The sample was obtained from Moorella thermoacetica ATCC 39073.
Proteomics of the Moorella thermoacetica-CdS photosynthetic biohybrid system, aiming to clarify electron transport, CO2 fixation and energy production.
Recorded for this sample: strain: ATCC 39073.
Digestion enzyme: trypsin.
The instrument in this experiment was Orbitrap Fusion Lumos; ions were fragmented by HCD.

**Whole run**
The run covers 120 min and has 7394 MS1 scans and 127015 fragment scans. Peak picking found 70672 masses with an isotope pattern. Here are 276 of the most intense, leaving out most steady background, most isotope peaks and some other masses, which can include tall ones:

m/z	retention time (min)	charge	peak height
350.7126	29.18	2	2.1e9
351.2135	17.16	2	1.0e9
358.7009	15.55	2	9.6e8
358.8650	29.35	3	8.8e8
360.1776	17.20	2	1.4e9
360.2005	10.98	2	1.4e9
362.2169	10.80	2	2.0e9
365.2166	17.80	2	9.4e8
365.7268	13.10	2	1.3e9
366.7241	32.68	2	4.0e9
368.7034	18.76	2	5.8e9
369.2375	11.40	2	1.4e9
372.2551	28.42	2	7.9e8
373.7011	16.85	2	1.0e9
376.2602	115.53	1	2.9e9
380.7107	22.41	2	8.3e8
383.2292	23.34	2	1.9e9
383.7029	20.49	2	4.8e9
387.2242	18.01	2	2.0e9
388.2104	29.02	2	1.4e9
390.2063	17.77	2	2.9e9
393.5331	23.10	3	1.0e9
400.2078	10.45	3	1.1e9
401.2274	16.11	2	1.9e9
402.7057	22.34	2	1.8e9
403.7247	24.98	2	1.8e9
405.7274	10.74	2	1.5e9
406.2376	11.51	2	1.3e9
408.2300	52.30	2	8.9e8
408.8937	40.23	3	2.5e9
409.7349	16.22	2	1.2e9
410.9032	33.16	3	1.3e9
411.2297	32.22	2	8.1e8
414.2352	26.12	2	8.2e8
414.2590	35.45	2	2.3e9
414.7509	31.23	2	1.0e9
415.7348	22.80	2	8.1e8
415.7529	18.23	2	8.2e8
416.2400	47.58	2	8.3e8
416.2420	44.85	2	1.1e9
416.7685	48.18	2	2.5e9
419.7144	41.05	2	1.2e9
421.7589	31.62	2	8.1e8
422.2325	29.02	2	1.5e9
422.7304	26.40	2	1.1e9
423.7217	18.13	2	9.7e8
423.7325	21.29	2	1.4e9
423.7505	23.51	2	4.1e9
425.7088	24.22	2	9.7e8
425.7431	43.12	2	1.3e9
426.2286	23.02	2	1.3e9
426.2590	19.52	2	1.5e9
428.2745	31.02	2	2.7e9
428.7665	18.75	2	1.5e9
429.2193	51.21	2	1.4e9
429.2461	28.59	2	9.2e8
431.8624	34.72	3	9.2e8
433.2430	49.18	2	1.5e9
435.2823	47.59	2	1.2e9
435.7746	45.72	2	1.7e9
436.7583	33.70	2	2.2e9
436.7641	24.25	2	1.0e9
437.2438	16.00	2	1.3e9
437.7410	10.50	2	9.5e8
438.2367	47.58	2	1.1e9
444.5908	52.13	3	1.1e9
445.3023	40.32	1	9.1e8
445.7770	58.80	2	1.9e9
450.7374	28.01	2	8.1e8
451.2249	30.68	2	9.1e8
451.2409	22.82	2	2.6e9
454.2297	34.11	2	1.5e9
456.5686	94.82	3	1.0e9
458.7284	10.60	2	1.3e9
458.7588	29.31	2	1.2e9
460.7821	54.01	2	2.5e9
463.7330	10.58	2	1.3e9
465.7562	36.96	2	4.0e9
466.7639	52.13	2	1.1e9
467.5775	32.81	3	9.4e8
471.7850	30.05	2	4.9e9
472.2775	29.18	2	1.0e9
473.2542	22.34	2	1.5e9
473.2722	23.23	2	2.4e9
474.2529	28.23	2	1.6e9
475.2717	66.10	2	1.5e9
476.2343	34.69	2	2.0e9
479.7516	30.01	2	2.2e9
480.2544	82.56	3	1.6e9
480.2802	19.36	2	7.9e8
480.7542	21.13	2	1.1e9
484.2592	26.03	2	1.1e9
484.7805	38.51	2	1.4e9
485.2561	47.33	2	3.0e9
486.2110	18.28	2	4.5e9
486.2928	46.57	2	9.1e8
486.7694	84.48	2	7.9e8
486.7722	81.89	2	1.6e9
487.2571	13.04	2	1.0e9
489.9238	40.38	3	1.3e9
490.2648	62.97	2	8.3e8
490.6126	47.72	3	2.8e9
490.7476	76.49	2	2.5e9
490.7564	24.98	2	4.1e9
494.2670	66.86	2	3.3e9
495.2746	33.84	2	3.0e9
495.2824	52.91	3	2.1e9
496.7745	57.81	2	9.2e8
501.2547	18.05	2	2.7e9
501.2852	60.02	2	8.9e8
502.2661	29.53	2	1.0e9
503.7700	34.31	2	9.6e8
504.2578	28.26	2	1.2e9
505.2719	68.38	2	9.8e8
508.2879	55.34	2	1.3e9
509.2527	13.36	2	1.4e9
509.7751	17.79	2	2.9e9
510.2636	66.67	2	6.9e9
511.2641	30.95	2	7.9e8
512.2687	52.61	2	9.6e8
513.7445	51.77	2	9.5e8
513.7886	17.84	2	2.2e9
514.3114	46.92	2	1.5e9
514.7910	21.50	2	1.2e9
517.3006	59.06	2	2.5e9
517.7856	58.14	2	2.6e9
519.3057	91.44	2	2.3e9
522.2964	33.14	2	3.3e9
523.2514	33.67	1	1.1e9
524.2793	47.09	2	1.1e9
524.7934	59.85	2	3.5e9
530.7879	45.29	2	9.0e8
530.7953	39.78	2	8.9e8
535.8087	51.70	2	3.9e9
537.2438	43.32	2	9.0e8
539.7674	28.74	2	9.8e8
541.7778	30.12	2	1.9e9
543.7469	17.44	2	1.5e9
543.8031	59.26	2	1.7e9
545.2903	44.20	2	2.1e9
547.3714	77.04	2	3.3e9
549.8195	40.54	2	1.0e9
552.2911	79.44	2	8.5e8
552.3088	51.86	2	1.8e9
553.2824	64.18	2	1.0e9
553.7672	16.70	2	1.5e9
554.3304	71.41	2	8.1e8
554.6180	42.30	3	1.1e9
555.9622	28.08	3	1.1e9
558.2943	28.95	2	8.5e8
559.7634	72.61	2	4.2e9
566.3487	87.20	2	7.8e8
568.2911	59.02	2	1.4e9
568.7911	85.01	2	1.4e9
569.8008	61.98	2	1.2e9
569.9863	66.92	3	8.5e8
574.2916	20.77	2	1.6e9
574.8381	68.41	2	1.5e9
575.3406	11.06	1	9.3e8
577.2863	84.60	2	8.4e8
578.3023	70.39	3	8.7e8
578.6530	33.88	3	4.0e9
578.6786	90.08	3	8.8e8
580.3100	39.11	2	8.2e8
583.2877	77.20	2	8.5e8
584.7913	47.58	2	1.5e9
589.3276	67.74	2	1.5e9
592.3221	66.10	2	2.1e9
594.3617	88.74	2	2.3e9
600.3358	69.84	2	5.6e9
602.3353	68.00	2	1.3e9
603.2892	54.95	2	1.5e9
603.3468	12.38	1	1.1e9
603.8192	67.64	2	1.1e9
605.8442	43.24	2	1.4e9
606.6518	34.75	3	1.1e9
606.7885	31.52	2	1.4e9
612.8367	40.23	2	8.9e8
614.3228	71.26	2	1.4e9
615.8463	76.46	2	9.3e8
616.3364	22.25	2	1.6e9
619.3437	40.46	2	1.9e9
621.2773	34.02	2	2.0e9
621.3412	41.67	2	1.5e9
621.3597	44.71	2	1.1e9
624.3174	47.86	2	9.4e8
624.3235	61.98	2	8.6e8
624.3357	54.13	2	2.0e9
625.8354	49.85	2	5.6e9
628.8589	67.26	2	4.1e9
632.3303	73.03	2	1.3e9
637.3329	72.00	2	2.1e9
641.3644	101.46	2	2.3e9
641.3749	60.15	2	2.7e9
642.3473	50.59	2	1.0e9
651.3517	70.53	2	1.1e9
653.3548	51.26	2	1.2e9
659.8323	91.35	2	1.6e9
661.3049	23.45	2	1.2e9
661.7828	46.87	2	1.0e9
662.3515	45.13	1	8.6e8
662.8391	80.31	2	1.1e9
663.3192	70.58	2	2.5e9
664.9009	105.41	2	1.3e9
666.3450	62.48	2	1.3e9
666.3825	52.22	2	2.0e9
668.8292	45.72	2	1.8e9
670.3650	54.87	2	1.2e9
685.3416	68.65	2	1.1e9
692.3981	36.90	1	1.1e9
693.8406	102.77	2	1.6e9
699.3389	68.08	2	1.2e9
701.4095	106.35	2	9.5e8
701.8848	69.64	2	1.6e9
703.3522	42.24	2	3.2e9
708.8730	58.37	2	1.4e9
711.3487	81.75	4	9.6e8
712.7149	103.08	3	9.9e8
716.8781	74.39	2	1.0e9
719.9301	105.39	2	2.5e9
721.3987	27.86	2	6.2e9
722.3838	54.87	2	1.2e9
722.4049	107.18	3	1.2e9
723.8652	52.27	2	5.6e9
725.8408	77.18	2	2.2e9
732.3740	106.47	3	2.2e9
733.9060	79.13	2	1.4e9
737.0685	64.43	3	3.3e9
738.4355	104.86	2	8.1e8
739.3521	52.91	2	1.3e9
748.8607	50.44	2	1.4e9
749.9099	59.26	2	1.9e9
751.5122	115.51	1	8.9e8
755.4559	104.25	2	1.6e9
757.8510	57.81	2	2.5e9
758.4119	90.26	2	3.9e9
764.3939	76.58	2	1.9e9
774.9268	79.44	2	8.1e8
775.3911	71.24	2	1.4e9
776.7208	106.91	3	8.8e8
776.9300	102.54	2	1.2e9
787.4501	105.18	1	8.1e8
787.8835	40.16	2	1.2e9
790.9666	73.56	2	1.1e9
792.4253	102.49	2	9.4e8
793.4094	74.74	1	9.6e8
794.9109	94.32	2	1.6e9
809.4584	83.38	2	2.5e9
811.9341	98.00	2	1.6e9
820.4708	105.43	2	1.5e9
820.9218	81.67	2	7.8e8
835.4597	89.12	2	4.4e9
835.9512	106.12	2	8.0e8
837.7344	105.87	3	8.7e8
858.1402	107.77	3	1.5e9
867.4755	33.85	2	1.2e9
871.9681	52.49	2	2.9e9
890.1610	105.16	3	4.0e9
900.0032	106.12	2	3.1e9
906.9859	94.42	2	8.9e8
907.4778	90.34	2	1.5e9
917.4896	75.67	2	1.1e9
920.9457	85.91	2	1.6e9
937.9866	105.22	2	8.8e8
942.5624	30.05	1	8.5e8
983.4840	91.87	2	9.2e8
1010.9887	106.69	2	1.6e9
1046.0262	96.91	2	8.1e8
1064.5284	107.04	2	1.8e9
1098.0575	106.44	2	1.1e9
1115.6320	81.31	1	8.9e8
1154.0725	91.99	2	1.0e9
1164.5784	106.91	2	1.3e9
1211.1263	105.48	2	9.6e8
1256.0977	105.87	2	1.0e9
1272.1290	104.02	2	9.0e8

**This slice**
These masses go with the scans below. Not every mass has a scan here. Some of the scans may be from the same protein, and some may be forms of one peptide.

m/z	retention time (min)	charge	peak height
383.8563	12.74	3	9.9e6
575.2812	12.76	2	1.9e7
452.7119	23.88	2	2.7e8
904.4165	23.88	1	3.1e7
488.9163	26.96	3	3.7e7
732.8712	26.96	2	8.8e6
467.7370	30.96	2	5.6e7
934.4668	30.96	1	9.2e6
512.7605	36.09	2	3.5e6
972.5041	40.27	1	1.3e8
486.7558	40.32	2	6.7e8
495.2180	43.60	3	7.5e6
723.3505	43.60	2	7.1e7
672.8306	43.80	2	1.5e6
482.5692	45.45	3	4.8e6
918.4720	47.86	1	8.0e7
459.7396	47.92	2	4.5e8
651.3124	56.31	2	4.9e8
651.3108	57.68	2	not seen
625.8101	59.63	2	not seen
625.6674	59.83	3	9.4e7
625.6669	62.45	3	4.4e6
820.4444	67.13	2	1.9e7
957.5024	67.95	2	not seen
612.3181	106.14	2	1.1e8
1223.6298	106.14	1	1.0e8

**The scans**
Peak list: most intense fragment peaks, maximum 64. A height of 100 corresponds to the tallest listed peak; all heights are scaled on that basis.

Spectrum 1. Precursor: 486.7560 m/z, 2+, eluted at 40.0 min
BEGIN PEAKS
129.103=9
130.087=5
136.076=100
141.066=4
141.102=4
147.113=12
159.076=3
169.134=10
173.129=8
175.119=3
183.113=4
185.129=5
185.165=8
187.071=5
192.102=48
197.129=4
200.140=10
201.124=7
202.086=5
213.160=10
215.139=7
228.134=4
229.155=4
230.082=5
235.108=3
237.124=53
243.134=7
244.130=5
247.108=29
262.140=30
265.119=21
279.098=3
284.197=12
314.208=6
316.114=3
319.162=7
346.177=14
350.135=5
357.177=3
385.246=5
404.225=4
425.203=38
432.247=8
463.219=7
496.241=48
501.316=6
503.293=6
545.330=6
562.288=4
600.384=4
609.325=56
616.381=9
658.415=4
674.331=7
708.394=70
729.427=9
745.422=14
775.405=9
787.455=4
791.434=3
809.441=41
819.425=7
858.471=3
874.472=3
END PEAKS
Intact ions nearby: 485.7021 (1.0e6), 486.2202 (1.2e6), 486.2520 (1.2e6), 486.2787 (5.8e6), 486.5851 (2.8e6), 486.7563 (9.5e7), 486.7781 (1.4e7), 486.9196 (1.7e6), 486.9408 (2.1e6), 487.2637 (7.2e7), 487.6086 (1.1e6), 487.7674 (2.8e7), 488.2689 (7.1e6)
Peak assignments:
147.113 y1
262.140 y2
425.203 y3
496.241 y4
609.325 y5
708.394 y6
809.441 y7
265.119 b2
129.103 y1-H2O
130.087 y1-NH3
244.130 y2-H2O
791.434 y7-H2O
247.108 b2-H2O
346.177 b3-H2O
237.124 a2
173.129 int TV-CO
183.113 int TV-H2O
185.129 int LA
185.165 int VL-CO
201.124 int TV
213.160 int VL
235.108 int AY
279.098 int YD
284.197 int VLA
314.208 int TVL
350.135 int AYD
385.246 int TVLA
463.219 int LAYD
136.076 imm(Y)
Top hit: YTVLAYDK
Assignment confidence: very high
Source protein: SLH domain-containing protein (Moth_0188, Q2RM16)
Likely also present: ADELIIGDK/2 at m/z 487.26, with b2 187.071, b3 316.114, y3 319.162, y4 432.247, y5 545.330, y6 658.415, y7 787.455

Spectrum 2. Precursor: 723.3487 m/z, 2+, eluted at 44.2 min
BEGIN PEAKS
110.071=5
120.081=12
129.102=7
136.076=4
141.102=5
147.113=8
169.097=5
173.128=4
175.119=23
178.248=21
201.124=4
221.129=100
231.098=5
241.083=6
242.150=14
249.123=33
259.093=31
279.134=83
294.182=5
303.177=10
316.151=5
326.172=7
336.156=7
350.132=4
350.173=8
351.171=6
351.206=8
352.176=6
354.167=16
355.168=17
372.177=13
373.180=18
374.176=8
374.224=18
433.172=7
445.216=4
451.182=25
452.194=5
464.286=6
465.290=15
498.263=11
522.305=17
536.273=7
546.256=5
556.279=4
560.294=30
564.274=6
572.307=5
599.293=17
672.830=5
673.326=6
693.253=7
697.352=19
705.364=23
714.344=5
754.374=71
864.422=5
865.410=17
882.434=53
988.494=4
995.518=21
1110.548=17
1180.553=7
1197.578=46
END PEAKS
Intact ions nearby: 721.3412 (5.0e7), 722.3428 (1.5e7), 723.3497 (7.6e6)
Peak assignments:
175.119 y1
303.177 y2
560.294 y4
697.352 y5
754.374 y6
882.434 y7
995.518 y8
498.263 y8++
1110.548 y9
1197.578 y10
599.293 y10++
672.830 y11++
249.123 b2
336.156 b3
451.182 b4
865.410 y7-NH3
1180.553 y10-NH3
433.172 b4-H2O
546.256 b5-H2O
221.129 a2
714.344 parent-H2O++
242.150 int IQ
316.151 int SDI
350.132 int FSD
110.071 imm(H)
120.081 imm(F)
673.326 y11++ 13C
Top hit: TFSDIQGHWAQR
Assignment confidence: very high
Source protein: SLH domain-containing protein (Moth_0188, Q2RM16)

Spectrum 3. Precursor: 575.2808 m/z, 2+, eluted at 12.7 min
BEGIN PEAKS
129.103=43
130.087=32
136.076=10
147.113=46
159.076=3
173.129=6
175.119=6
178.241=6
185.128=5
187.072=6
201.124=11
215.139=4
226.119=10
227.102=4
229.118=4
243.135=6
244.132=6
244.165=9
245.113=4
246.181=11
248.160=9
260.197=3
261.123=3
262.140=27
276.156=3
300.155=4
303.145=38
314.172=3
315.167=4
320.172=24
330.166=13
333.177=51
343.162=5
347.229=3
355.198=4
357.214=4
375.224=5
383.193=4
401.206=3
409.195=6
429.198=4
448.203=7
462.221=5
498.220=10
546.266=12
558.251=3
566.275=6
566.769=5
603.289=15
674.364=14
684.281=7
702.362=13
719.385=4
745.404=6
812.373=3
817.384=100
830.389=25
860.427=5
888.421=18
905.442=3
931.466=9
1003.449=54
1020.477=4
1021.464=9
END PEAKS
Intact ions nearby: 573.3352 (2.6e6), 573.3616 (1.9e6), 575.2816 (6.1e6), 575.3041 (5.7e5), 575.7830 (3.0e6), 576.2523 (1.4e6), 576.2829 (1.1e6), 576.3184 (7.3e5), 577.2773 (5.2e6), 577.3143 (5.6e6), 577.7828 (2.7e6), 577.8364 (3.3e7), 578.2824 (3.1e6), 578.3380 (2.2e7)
Peak assignments:
147.113 y1
262.140 y2
333.177 y3
448.203 y4
830.389 y8
320.172 b2
546.266 b4
603.289 b5
702.362 b6
817.384 b7
409.195 b7++
888.421 b8
1003.449 b9
129.103 y1-H2O
130.087 y1-NH3
244.132 y2-H2O
245.113 y2-NH3
315.167 y3-H2O
812.373 y8-H2O
303.145 b2-NH3
674.364 a6
860.427 a8
566.275 parent-H2O++
566.769 parent-NH3++
159.076 int EG-CO
187.072 int EG
227.102 int PE
343.162 int GVDA
383.193 int PEGV
498.220 int PEGVD
136.076 imm(Y)
Top hit: YRPEGVDADK
Assignment confidence: very high
Source protein: SLH domain-containing protein (Moth_0188, Q2RM16)

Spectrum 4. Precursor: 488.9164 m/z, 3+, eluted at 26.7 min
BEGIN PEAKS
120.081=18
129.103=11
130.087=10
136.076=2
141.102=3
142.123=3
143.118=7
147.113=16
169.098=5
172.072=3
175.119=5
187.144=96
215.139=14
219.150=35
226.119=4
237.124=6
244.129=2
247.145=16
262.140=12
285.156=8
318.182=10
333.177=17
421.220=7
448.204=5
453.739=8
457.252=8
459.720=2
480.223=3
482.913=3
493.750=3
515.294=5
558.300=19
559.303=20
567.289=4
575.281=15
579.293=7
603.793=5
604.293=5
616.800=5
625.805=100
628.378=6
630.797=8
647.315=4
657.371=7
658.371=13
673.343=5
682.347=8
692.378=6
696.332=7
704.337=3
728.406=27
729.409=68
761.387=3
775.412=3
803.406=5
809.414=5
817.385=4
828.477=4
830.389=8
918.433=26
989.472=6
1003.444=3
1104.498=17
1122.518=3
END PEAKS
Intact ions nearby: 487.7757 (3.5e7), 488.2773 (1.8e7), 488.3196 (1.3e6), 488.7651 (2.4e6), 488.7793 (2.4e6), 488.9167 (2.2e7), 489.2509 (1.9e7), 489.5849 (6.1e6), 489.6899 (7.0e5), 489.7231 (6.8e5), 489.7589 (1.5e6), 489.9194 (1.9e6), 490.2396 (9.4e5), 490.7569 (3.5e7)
Relative to scan 3, the neutral mass is about 315.18 Da heavier. Shared peaks include that scan's y1, y2, y3, y4 and y8.
Peak assignments:
147.113 y1
262.140 y2
333.177 y3
448.204 y4
604.293 y6
830.389 y8
493.750 y9++
575.281 y10++
625.805 y11++
682.347 y12++
215.139 b2
318.182 b5++
129.103 y1-H2O
130.087 y1-NH3
244.129 y2-H2O
616.800 y11-H2O++
673.343 y12-H2O++
187.144 a2
482.913 parent-H2O+++
421.220 int TYR
136.076 imm(Y)
Top hit: TLTYRPEGVDADK
Assignment confidence: very high
Source protein: SLH domain-containing protein (Moth_0188, Q2RM16)

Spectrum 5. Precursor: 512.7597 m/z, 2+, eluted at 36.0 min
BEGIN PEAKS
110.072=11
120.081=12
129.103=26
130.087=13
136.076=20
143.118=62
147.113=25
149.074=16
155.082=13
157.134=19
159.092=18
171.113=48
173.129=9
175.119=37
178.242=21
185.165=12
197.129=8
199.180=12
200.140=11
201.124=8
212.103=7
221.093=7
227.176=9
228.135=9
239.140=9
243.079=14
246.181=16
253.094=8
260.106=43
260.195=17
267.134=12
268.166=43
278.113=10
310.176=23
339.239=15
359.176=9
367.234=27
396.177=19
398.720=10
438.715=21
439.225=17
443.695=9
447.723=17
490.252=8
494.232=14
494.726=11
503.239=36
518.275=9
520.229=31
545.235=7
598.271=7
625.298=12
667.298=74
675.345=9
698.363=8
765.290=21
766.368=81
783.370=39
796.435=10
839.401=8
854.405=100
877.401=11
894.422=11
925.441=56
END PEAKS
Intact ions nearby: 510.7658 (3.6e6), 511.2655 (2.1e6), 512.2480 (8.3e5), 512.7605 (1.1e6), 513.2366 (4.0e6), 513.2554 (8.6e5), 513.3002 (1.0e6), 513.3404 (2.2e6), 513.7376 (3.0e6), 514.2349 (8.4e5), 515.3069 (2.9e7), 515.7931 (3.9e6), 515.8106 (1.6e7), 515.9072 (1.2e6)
Peak assignments:
147.113 y1
310.176 y2
625.298 y4
783.370 y6
854.405 y7
925.441 y8
171.113 b2
129.103 y1-H2O
130.087 y1-NH3
143.118 a2
136.076 imm(Y)
159.092 imm(W)
Top hit: VAAGTWEYK
Assignment confidence: very high
Source protein: SLH domain-containing protein (Moth_0188, Q2RM16)

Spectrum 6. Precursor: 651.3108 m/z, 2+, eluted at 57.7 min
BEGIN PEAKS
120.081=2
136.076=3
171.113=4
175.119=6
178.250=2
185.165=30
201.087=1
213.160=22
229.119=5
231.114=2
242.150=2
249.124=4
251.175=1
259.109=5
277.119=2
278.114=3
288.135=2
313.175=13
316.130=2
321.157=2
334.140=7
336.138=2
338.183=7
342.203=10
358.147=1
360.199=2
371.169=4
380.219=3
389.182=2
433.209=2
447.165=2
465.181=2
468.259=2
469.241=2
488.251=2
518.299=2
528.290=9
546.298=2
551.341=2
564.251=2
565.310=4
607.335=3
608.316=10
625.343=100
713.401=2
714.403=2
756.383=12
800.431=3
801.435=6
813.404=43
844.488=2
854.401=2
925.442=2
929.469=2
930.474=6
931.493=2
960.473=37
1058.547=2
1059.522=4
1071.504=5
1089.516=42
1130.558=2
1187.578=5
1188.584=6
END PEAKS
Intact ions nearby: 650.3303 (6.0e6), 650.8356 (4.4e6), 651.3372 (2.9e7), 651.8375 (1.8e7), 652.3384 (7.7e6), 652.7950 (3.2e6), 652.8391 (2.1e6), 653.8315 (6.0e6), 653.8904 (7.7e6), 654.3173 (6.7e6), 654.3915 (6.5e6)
Peak assignments:
854.401 y7
925.442 y8
278.114 b2
136.076 imm(Y)
Top hit: YNVAAGTWEYK
Assignment confidence: high
Source protein: SLH domain-containing protein (Moth_0188, Q2RM16)
Likely also present: IVEFGMPPAGQR/2 at m/z 651.33, with y1 175.119, b2 213.160, b3 342.203, y3 360.199, y5 528.290, y6 625.343, y7 756.383, y8 813.404, y9 960.473, y10 1089.516, y11 1188.584

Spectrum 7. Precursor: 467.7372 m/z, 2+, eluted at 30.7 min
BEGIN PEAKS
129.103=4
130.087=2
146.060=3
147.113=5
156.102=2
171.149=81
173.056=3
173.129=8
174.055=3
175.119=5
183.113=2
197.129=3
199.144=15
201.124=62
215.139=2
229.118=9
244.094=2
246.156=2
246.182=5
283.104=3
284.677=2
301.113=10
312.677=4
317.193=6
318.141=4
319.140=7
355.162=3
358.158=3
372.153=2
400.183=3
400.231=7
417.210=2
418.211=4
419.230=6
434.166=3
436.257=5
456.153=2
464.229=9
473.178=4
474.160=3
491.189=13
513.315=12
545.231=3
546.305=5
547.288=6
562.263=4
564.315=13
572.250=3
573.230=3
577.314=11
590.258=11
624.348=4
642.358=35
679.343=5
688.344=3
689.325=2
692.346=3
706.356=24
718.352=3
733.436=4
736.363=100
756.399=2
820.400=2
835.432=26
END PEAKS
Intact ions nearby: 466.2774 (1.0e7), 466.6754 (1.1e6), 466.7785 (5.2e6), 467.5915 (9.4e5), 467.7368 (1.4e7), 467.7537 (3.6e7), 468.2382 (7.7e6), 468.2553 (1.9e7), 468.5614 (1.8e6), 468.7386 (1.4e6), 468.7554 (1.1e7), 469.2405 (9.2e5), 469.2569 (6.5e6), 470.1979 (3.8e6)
Peak assignments:
175.119 y1
246.156 y2
317.193 y3
464.229 y4
577.314 y5
706.356 y6
229.118 b2
358.158 b3
400.231 y4-CH4SO
513.315 y5-CH4SO
642.358 y6-CH4SO
688.344 y6-H2O
201.124 a2
Top hit: DIEIM[+15.9949]AAR
Assignment confidence: very high
Source protein: SLH domain-containing protein (Moth_0188, Q2RM16)

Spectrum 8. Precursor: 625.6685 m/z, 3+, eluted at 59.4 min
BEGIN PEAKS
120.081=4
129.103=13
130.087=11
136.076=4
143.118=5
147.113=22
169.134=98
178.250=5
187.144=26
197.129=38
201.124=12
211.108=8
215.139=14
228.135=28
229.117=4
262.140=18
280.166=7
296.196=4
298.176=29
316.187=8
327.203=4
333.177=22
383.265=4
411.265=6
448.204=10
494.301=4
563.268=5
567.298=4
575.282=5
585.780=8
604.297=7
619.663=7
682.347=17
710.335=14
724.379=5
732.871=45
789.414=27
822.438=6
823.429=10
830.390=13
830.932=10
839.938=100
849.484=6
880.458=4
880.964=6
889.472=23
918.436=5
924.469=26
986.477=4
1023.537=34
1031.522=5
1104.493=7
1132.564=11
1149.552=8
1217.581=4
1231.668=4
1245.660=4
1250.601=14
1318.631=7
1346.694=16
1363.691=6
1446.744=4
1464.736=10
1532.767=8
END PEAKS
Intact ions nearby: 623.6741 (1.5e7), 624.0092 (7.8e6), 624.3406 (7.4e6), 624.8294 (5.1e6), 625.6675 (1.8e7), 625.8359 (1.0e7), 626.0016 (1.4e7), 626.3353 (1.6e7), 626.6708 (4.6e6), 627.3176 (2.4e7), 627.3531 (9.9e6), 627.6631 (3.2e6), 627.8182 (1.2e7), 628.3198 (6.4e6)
Relative to scan 4, this peptide measures about 410.26 Da heavier. Recurring here: scan 4's y1, y2, y3, y4, y6, y8, y10++ and y12++.
Peak assignments:
147.113 y1
262.140 y2
333.177 y3
448.204 y4
604.297 y6
830.390 y8
1149.552 y10
575.282 y10++
1250.601 y11
1363.691 y12
682.347 y12++
1464.736 y13
732.871 y13++
789.414 y14++
839.938 y15++
889.472 y16++
197.129 b2
298.176 b3
411.265 b4
129.103 y1-H2O
130.087 y1-NH3
830.932 y15-H2O++
880.458 y16-H2O++
880.964 y16-NH3++
280.166 b3-H2O
494.301 b5-H2O
169.134 a2
383.265 a4
619.663 parent-H2O+++
187.144 int TL-CO
201.124 int VT
215.139 int TL
316.187 int TLT
136.076 imm(Y)
Top hit: PVTLTLTYRPEGVDADK
Assignment confidence: very high
Source protein: SLH domain-containing protein (Moth_0188, Q2RM16)

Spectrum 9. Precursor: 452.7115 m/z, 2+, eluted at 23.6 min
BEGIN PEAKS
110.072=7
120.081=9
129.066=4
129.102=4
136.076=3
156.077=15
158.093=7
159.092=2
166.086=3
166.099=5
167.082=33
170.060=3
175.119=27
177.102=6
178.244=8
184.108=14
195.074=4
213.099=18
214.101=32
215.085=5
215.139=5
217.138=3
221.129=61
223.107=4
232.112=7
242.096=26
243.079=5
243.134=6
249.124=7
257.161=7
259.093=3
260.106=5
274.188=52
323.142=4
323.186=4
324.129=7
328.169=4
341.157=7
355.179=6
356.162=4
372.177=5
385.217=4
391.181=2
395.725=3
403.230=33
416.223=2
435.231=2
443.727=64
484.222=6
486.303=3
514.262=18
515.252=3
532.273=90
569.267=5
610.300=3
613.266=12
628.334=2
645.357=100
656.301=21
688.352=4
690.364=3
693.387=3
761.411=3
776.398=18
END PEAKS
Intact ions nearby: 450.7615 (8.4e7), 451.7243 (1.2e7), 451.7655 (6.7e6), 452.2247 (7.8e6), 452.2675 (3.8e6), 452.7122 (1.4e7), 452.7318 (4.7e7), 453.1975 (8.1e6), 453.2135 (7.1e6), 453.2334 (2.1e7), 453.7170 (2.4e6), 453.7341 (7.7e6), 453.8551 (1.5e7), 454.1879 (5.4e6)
Against scan 2, this peptide measures about 541.27 Da lighter. The peaks in common include that scan's b2. Moved by the same mass: scan 2's y5 to 156.077 (y1 here), y6 to 213.099 (y2 here), y7 to 341.157 (y3 here), y9 to 569.267 (y5 here), y10 to 656.301 (y6 here).
Peak assignments:
156.077 y1
213.099 y2
341.157 y3
569.267 y5
656.301 y6
249.124 b2
324.129 y3-NH3
221.129 a2
110.072 imm(H)
120.081 imm(F)
Top hit: TFSDIQGH
Assignment confidence: moderate
Source protein: SLH domain-containing protein (Moth_0188, Q2RM16), if the peptide is right

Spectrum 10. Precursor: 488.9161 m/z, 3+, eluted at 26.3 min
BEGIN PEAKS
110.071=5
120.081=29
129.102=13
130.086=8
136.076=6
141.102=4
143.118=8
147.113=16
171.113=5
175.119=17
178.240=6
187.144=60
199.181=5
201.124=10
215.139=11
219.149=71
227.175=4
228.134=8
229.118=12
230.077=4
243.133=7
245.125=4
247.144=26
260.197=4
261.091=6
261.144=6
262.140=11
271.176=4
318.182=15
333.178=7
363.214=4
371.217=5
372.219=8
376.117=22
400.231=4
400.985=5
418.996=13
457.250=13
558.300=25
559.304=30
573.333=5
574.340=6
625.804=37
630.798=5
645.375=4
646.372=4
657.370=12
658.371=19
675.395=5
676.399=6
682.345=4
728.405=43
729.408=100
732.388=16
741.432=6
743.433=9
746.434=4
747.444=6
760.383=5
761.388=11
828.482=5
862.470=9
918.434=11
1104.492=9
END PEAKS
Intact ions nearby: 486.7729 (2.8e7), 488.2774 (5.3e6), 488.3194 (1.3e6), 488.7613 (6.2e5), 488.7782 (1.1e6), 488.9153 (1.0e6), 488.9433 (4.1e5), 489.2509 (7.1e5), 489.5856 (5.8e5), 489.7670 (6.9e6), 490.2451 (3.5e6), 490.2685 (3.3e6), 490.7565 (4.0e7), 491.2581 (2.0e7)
The same precursor as scan 4 and at about the same time. The peaks in common include scan 4's b2, b5++, y1, y2, y3, y11++ and y12++.
Peak assignments:
147.113 y1
262.140 y2
333.178 y3
625.804 y11++
682.345 y12++
215.139 b2
318.182 b5++
129.102 y1-H2O
130.086 y1-NH3
187.144 a2
136.076 imm(Y)
Top hit: TLTYRPEGVDADK
Assignment confidence: very high
Source protein: SLH domain-containing protein (Moth_0188, Q2RM16)

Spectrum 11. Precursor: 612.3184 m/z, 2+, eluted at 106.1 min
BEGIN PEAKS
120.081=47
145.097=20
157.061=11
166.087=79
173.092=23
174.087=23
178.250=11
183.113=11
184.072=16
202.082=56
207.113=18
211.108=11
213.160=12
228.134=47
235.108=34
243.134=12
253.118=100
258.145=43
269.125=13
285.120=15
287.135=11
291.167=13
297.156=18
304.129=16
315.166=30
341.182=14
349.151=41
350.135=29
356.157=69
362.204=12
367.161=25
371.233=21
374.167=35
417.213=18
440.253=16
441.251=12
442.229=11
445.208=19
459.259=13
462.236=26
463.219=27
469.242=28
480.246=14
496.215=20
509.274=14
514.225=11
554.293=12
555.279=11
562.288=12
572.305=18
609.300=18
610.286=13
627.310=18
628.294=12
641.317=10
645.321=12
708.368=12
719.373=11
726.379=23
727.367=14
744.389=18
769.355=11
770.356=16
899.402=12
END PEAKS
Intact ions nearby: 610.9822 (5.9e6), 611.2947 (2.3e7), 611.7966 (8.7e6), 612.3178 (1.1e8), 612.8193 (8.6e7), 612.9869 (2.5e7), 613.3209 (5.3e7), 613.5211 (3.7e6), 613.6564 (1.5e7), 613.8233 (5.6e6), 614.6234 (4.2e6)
Peak assignments:
166.087 y1
253.118 y2
367.161 y3
480.246 y4
173.092 b2
287.135 b3
374.167 b4
645.321 b7
744.389 b8
235.108 y2-H2O
349.151 y3-H2O
350.135 y3-NH3
462.236 y4-H2O
463.219 y4-NH3
562.288 y5-NH3
719.373 y7-H2O
269.125 b3-H2O
356.157 b4-H2O
469.242 b5-H2O
627.310 b7-H2O
628.294 b7-NH3
726.379 b8-H2O
727.367 b8-NH3
145.097 a2
174.087 int NS-CO
184.072 int NS-H2O
202.082 int NS
213.160 int VL
228.134 int LN
258.145 int SAV
297.156 int NSI-H2O
315.166 int NSI
120.081 imm(F)
Top hit: ATNSISAVLNSF
Assignment confidence: very high
Source protein: SLH domain-containing protein (Moth_0188, Q2RM16)

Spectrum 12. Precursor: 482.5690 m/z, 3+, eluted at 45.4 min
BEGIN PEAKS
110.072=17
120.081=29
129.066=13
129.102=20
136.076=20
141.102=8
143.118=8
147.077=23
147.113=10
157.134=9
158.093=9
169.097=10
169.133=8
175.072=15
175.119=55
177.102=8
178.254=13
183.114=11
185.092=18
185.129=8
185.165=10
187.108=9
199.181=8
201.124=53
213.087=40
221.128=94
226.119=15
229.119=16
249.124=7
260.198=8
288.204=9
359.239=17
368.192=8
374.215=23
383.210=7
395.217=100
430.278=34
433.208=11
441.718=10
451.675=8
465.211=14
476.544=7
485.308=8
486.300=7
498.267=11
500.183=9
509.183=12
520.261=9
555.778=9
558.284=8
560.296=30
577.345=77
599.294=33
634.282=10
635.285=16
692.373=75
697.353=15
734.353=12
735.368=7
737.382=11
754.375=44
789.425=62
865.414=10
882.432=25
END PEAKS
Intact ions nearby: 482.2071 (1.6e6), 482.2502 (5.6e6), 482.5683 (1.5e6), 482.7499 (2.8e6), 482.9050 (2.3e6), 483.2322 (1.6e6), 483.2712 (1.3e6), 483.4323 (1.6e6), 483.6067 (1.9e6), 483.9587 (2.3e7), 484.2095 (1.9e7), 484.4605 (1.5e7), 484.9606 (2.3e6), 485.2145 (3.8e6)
The same neutral mass as scan 2, at another charge. Shared peaks include scan 2's b2, y1, y4, y5, y6, y7, y8++ and y10++.
Peak assignments:
175.119 y1
374.215 y3
560.296 y4
697.353 y5
754.375 y6
882.432 y7
441.718 y7++
498.267 y8++
555.778 y9++
599.294 y10++
249.124 b2
158.093 y1-NH3
865.414 y7-NH3
433.208 y7-NH3++
221.128 a2
110.072 imm(H)
120.081 imm(F)
Top hit: TFSDIQGHWAQR
Assignment confidence: very high
Source protein: SLH domain-containing protein (Moth_0188, Q2RM16)
Likely also present: SSPDFAALR/2 at m/z 482.25, with b2 175.072, y2 288.204, y3 359.239, y4 430.278, y5 577.345, y6 692.373, y7 789.425

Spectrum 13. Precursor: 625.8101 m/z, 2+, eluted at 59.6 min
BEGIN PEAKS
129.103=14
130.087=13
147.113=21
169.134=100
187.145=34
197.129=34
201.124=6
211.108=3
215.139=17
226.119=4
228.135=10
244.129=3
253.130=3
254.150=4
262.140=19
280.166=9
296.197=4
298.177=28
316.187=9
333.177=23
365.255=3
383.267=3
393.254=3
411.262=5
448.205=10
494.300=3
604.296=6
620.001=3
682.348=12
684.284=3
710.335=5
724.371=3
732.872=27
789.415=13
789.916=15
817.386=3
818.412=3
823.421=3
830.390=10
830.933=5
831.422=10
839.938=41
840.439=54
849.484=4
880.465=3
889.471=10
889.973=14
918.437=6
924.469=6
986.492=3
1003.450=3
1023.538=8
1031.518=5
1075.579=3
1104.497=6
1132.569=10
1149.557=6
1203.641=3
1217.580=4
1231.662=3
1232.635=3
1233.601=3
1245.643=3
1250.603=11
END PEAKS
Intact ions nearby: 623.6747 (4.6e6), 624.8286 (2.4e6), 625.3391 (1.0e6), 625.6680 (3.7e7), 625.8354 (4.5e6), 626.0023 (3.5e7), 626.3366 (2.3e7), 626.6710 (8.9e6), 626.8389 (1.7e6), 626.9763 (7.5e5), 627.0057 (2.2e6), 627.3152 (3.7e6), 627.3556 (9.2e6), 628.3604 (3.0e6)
Against scan 3, this peptide measures about 101.06 Da heavier. Shared peaks include scan 3's y1, y2, y3, y4 and y8. Moved by the same mass: that scan's b7 to 918.437 (b8 here), b9 to 1104.497 (b10 here).
Peak assignments:
147.113 y1
262.140 y2
333.177 y3
448.205 y4
604.296 y6
830.390 y8
986.492 y9
1149.557 y10
918.437 b8
1104.497 b10
129.103 y1-H2O
130.087 y1-NH3
244.129 y2-H2O
1250.603 parent
Top hit: TYRPEGVDADK
Assignment confidence: high
Source protein: SLH domain-containing protein (Moth_0188, Q2RM16)

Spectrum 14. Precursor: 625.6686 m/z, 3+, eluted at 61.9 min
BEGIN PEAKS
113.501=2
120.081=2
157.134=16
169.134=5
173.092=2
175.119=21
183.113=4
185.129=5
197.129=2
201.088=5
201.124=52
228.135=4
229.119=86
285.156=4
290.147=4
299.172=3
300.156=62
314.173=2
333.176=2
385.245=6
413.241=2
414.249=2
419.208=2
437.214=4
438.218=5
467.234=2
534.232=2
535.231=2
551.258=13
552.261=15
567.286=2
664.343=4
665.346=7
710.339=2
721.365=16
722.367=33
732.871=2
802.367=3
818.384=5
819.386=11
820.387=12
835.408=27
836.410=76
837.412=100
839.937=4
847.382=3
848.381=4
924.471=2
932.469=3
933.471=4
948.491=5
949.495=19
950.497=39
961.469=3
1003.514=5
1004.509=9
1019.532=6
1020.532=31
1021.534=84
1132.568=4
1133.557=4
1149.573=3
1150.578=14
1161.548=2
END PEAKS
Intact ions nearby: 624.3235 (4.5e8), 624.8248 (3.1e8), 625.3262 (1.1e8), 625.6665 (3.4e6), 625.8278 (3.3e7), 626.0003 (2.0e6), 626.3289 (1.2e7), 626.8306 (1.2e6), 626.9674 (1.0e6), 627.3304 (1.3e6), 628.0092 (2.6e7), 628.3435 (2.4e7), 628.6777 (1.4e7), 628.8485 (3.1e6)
Peak assignments: -
Top hit: unassigned

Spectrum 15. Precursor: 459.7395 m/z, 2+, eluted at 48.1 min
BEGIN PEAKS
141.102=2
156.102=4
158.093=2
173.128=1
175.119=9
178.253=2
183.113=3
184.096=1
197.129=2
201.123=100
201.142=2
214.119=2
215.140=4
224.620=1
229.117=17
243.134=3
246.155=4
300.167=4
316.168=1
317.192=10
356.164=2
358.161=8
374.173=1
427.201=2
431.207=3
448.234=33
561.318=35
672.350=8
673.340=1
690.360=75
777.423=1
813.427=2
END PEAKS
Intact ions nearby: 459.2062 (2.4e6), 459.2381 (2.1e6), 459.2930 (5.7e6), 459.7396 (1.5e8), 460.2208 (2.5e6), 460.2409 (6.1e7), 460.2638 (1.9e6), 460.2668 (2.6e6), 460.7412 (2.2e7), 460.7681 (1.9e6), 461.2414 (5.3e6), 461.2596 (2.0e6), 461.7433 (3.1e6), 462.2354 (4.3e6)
Compared with scan 7, this peptide measures about 16.00 Da lighter. The peaks in common include scan 7's b2, b3, y1, y2 and y3. Moved by the same mass: that scan's y4 to 448.234, y5 to 561.318, y6 to 690.360.
Peak assignments:
175.119 y1
246.155 y2
317.192 y3
448.234 y4
224.620 y4++
561.318 y5
690.360 y6
229.117 b2
358.161 b3
158.093 y1-NH3
300.167 y3-NH3
431.207 y4-NH3
672.350 y6-H2O
673.340 y6-NH3
201.123 a2
215.140 int IE-CO
243.134 int IE
316.168 int IMA
356.164 int EIM-H2O
374.173 int EIM
Top hit: DIEIMAAR
Assignment confidence: very high
Source protein: SLH domain-containing protein (Moth_0188, Q2RM16)

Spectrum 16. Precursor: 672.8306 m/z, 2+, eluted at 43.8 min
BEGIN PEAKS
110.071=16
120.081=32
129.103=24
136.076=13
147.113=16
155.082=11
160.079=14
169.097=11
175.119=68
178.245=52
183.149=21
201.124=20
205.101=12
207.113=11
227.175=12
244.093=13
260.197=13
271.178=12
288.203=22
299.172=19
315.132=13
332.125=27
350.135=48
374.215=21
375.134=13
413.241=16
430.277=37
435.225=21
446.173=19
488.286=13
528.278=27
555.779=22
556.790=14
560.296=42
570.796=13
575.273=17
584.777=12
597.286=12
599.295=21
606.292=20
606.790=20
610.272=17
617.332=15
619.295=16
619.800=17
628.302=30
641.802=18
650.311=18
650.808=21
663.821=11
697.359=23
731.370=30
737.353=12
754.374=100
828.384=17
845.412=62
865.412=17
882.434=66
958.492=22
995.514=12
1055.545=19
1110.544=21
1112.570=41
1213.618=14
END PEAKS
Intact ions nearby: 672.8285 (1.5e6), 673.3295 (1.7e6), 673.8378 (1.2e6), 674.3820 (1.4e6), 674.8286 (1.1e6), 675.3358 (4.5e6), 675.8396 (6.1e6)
Relative to scan 2, this peptide measures about 101.04 Da lighter. Recurring here: scan 2's y1, y4, y5, y6, y7, y8, y9 and y10++.
Peak assignments:
175.119 y1
374.215 y3
560.296 y4
697.359 y5
754.374 y6
882.434 y7
995.514 y8
1110.544 y9
555.779 y9++
599.295 y10++
350.135 b3
737.353 y6-NH3
865.412 y7-NH3
332.125 b3-H2O
207.113 a2
663.821 parent-H2O++
299.172 int IQG
110.071 imm(H)
120.081 imm(F)
Top hit: FSDIQGHWAQR
Assignment confidence: high
Source protein: SLH domain-containing protein (Moth_0188, Q2RM16)

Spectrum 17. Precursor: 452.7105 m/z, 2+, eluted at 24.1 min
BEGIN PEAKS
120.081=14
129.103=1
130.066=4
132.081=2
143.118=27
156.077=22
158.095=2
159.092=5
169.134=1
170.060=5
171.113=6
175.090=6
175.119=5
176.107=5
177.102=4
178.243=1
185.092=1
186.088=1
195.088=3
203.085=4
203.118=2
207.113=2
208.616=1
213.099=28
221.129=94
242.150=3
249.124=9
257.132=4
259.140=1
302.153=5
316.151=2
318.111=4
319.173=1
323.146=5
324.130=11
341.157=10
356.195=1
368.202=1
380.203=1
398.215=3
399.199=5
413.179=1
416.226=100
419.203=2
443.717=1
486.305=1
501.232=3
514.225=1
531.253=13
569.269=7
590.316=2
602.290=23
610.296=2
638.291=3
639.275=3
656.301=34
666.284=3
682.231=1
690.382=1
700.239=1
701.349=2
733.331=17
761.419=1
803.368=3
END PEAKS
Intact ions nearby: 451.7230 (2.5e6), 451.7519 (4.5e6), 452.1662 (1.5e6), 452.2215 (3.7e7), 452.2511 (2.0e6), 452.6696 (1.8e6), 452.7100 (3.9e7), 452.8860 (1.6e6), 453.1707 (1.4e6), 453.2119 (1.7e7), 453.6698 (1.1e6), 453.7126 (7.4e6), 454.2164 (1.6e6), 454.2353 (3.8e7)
Compared with scan 2, the neutral mass is about 541.28 Da lighter. Recurring here: scan 2's b2. Moved by the same mass: scan 2's y5 to 156.077 (y1 here), y6 to 213.099 (y2 here), y7 to 341.157 (y3 here), y9 to 569.269 (y5 here), y10 to 656.301 (y6 here).
Peak assignments:
156.077 y1
213.099 y2
341.157 y3
569.269 y5
656.301 y6
803.368 y7
249.124 b2
195.088 y2-H2O
323.146 y3-H2O
324.130 y3-NH3
638.291 y6-H2O
639.275 y6-NH3
221.129 a2
186.088 int QG
242.150 int IQ
316.151 int SDI
120.081 imm(F)
Top hit: TFSDIQGH
Assignment confidence: very high
Source protein: SLH domain-containing protein (Moth_0188, Q2RM16)

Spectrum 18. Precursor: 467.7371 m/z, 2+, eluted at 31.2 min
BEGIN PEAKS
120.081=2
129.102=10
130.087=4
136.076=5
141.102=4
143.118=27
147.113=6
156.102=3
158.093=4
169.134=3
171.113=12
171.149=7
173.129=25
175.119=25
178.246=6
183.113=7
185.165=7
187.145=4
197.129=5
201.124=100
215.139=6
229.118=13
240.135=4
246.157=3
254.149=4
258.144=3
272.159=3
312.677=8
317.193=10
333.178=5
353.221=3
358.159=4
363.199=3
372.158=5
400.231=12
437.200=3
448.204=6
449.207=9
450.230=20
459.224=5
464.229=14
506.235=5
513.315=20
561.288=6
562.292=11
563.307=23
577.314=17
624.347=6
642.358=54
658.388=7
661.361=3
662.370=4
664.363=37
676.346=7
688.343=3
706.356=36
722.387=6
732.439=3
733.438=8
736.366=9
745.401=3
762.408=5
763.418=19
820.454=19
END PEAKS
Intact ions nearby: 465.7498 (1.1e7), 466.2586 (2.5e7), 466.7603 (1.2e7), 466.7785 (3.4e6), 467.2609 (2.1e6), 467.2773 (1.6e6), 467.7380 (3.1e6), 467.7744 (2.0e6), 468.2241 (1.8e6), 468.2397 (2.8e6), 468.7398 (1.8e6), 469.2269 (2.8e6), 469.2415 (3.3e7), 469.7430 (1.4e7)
The same precursor as scan 7 and at about the same time. Recurring here: scan 7's b2, b3, y1, y2, y3, y4, y5 and y6.
Peak assignments:
175.119 y1
246.157 y2
317.193 y3
464.229 y4
577.314 y5
706.356 y6
229.118 b2
358.159 b3
158.093 y1-NH3
400.231 y4-CH4SO
513.315 y5-CH4SO
642.358 y6-CH4SO
688.343 y6-H2O
201.124 a2
459.224 parent-NH3++
Top hit: DIEIM[+15.9949]AAR
Assignment confidence: very high
Source protein: SLH domain-containing protein (Moth_0188, Q2RM16)

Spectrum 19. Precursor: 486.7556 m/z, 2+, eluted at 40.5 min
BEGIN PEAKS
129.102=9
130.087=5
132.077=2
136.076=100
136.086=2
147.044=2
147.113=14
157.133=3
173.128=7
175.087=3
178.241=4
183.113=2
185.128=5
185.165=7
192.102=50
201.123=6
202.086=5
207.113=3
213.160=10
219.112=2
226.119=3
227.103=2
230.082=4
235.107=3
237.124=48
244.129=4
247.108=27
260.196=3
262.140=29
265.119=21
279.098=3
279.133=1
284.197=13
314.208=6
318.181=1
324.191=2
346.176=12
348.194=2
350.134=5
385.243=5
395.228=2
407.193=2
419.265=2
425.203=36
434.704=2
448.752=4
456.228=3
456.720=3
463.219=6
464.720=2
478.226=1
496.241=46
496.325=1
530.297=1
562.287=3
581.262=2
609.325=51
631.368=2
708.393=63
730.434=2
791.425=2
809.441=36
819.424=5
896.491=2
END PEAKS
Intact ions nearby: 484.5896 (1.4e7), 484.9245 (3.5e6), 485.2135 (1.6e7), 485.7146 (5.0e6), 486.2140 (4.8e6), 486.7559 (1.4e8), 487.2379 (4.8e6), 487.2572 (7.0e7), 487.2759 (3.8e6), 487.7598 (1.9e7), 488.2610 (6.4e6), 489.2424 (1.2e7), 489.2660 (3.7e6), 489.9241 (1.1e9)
The same precursor as scan 1 and at about the same time. Shared peaks include scan 1's b2, y1, y2, y3, y4, y5, y6 and y7.
Peak assignments:
147.113 y1
262.140 y2
425.203 y3
496.241 y4
609.325 y5
708.393 y6
809.441 y7
265.119 b2
129.102 y1-H2O
130.087 y1-NH3
244.129 y2-H2O
407.193 y3-H2O
478.226 y4-H2O
791.425 y7-H2O
247.108 b2-H2O
346.176 b3-H2O
530.297 b5-H2O
237.124 a2
157.133 int LA-CO
173.128 int TV-CO
183.113 int TV-H2O
185.128 int LA
185.165 int VL-CO
201.123 int TV
207.113 int AY-CO
213.160 int VL
235.107 int AY
279.098 int YD
284.197 int VLA
314.208 int TVL
348.194 int LAY
350.134 int AYD
385.243 int TVLA
463.219 int LAYD
136.076 imm(Y)
Top hit: YTVLAYDK
Assignment confidence: very high
Source protein: SLH domain-containing protein (Moth_0188, Q2RM16)

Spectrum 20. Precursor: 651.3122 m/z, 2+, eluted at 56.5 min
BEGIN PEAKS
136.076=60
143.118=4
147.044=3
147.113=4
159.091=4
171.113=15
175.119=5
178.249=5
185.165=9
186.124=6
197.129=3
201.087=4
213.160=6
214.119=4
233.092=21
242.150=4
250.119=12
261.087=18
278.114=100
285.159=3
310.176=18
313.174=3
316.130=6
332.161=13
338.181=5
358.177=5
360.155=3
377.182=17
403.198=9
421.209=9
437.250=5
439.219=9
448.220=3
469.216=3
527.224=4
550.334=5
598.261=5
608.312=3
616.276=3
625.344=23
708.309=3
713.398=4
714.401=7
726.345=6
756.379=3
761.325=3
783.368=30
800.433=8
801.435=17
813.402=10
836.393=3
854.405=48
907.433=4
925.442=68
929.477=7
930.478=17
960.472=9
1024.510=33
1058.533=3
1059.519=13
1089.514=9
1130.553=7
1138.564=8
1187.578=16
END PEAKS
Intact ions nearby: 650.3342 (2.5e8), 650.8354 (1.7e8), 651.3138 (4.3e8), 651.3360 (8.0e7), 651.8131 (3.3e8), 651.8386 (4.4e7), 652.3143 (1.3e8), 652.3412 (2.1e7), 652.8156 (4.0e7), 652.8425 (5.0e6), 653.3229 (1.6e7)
The same precursor as scan 6. Shared peaks include that scan's b2, y7 and y8.
Peak assignments:
147.113 y1
310.176 y2
439.219 y3
726.345 y5
783.368 y6
854.405 y7
925.442 y8
1024.510 y9
1138.564 y10
278.114 b2
377.182 b3
448.220 b4
421.209 y3-H2O
836.393 y7-H2O
907.433 y8-H2O
261.087 b2-NH3
360.155 b3-NH3
250.119 a2
186.124 int NV-CO
214.119 int NV
285.159 int NVA
316.130 int WE
136.076 imm(Y)
159.091 imm(W)
Top hit: YNVAAGTWEYK
Assignment confidence: very high
Source protein: SLH domain-containing protein (Moth_0188, Q2RM16)
Likely also present: LGAEESYIVYR/2 at m/z 650.33, with b2 171.113, y1 175.119, b3 242.150, y2 338.181, y3 437.250, y4 550.334, y5 713.398, y6 800.433, y7 929.477

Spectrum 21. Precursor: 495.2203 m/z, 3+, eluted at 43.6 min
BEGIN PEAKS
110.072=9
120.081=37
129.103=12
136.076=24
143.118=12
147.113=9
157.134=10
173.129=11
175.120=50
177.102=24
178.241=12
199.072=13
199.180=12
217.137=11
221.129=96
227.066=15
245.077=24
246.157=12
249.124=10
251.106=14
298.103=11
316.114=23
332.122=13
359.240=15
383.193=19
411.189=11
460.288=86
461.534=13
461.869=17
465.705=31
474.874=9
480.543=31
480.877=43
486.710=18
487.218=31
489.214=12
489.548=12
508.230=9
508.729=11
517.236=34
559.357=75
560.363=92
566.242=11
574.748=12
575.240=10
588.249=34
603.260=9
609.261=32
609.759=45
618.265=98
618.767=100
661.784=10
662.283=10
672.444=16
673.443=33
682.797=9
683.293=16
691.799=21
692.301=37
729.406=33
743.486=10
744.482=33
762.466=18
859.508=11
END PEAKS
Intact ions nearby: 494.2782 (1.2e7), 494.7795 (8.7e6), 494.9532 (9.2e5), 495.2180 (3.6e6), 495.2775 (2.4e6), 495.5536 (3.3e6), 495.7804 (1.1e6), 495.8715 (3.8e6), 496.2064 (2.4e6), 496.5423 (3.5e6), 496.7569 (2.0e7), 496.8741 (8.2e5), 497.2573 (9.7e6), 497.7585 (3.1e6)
Peak assignments: -
Top hit: not identified

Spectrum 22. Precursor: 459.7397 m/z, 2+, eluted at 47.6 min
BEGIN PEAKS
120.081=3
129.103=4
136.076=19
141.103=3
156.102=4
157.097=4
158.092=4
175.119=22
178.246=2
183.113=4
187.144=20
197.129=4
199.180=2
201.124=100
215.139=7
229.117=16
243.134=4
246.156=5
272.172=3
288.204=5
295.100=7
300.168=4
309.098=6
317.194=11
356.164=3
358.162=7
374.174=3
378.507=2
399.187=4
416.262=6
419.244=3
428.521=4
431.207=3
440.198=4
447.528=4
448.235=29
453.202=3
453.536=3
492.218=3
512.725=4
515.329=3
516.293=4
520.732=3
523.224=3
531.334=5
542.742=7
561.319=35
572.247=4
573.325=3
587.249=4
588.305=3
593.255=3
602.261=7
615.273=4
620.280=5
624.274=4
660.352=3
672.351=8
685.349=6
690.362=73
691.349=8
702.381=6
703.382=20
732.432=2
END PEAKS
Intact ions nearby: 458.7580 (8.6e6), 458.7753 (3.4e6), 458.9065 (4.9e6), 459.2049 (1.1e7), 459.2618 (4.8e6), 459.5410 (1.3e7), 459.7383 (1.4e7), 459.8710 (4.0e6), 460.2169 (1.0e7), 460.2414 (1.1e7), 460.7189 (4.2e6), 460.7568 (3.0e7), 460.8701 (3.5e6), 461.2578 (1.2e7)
The same precursor as scan 15 and at about the same time. Recurring here: scan 15's b2, b3, y1, y2, y3, y4, y5 and y6.
Peak assignments:
175.119 y1
246.156 y2
317.194 y3
448.235 y4
561.319 y5
690.362 y6
229.117 b2
358.162 b3
158.092 y1-NH3
300.168 y3-NH3
431.207 y4-NH3
672.351 y6-H2O
201.124 a2
215.139 int IE-CO
243.134 int IE
356.164 int EIM-H2O
374.174 int EIM
Top hit: DIEIMAAR
Assignment confidence: very high
Source protein: SLH domain-containing protein (Moth_0188, Q2RM16)

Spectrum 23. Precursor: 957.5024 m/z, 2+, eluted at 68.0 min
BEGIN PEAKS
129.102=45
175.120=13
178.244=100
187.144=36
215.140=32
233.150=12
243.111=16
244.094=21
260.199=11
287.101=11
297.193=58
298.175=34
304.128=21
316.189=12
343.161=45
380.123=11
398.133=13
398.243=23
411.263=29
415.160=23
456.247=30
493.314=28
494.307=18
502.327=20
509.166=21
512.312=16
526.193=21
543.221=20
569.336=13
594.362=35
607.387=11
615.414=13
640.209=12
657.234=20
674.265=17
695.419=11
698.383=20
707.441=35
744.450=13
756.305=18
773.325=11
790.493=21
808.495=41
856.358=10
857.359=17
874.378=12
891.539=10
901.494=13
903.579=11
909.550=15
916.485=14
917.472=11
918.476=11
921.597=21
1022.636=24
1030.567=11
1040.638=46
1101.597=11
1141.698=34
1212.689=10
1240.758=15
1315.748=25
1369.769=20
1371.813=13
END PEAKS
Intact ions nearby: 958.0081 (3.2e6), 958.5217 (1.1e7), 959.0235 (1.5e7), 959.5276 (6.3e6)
Peak assignments:
233.150 y2
744.450 y7
1040.638 y10
1141.698 y11
1240.758 y12
1371.813 y13
287.101 b3
415.160 b4
543.221 b5
674.265 b6
773.325 b7
874.378 b8
215.140 y2-H2O
316.189 y3-H2O
1022.636 y10-H2O
512.312 y10-NH3++
398.133 b4-NH3
526.193 b5-NH3
657.234 b6-NH3
756.305 b7-NH3
856.358 b8-H2O
857.359 b8-NH3
297.193 int PAK
298.175 int VTP
398.243 int TPAK
411.263 int PVTL
493.314 int PAKPV
594.362 int PAKPVT
Top hit: GDNQQMVTPAKPVTLTLT
Assignment confidence: high
Source protein: SLH domain-containing protein (Moth_0188, Q2RM16)

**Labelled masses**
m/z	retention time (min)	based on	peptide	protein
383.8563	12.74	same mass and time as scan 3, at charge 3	YRPEGVDADK	SLH domain-containing protein (Q2RM16)
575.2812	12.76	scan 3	YRPEGVDADK	SLH domain-containing protein (Q2RM16)
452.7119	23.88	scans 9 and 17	TFSDIQGH	SLH domain-containing protein (Q2RM16)
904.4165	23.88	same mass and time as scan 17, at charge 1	TFSDIQGH	SLH domain-containing protein (Q2RM16)
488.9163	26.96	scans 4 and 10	TLTYRPEGVDADK	SLH domain-containing protein (Q2RM16)
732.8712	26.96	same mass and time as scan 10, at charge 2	TLTYRPEGVDADK	SLH domain-containing protein (Q2RM16)
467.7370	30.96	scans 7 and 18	DIEIM[+15.9949]AAR	SLH domain-containing protein (Q2RM16)
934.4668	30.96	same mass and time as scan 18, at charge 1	DIEIM[+15.9949]AAR	SLH domain-containing protein (Q2RM16)
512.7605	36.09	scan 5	VAAGTWEYK	SLH domain-containing protein (Q2RM16)
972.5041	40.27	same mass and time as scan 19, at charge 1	YTVLAYDK	SLH domain-containing protein (Q2RM16)
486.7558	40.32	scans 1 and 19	YTVLAYDK	SLH domain-containing protein (Q2RM16)
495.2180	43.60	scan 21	no label	-
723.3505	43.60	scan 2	TFSDIQGHWAQR	SLH domain-containing protein (Q2RM16)
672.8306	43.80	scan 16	FSDIQGHWAQR	SLH domain-containing protein (Q2RM16)
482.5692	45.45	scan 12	TFSDIQGHWAQR	SLH domain-containing protein (Q2RM16)
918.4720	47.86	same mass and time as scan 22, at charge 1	DIEIMAAR	SLH domain-containing protein (Q2RM16)
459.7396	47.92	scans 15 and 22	DIEIMAAR	SLH domain-containing protein (Q2RM16)
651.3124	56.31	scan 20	YNVAAGTWEYK	SLH domain-containing protein (Q2RM16)
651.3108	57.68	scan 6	YNVAAGTWEYK	SLH domain-containing protein (Q2RM16)
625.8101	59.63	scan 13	TYRPEGVDADK	SLH domain-containing protein (Q2RM16)
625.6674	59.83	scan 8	PVTLTLTYRPEGVDADK	SLH domain-containing protein (Q2RM16)
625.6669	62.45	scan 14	no label	-
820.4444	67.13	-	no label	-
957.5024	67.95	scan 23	GDNQQMVTPAKPVTLTLT	SLH domain-containing protein (Q2RM16)
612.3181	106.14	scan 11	ATNSISAVLNSF	SLH domain-containing protein (Q2RM16)
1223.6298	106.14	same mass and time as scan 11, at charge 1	ATNSISAVLNSF	SLH domain-containing protein (Q2RM16)

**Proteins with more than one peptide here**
- Scans 1, 2, 3, 4, 5, 6, 7, 8, 10, 11, 12, 13, 15, 16, 17, 18, 19, 20, 22 and 23: 13 peptides of SLH domain-containing protein (Moth_0188, Q2RM16). These scans cover residues 501-528, 534-544, 551-562 and 565-592 of its 756 residues. Scan 9 may belong here too.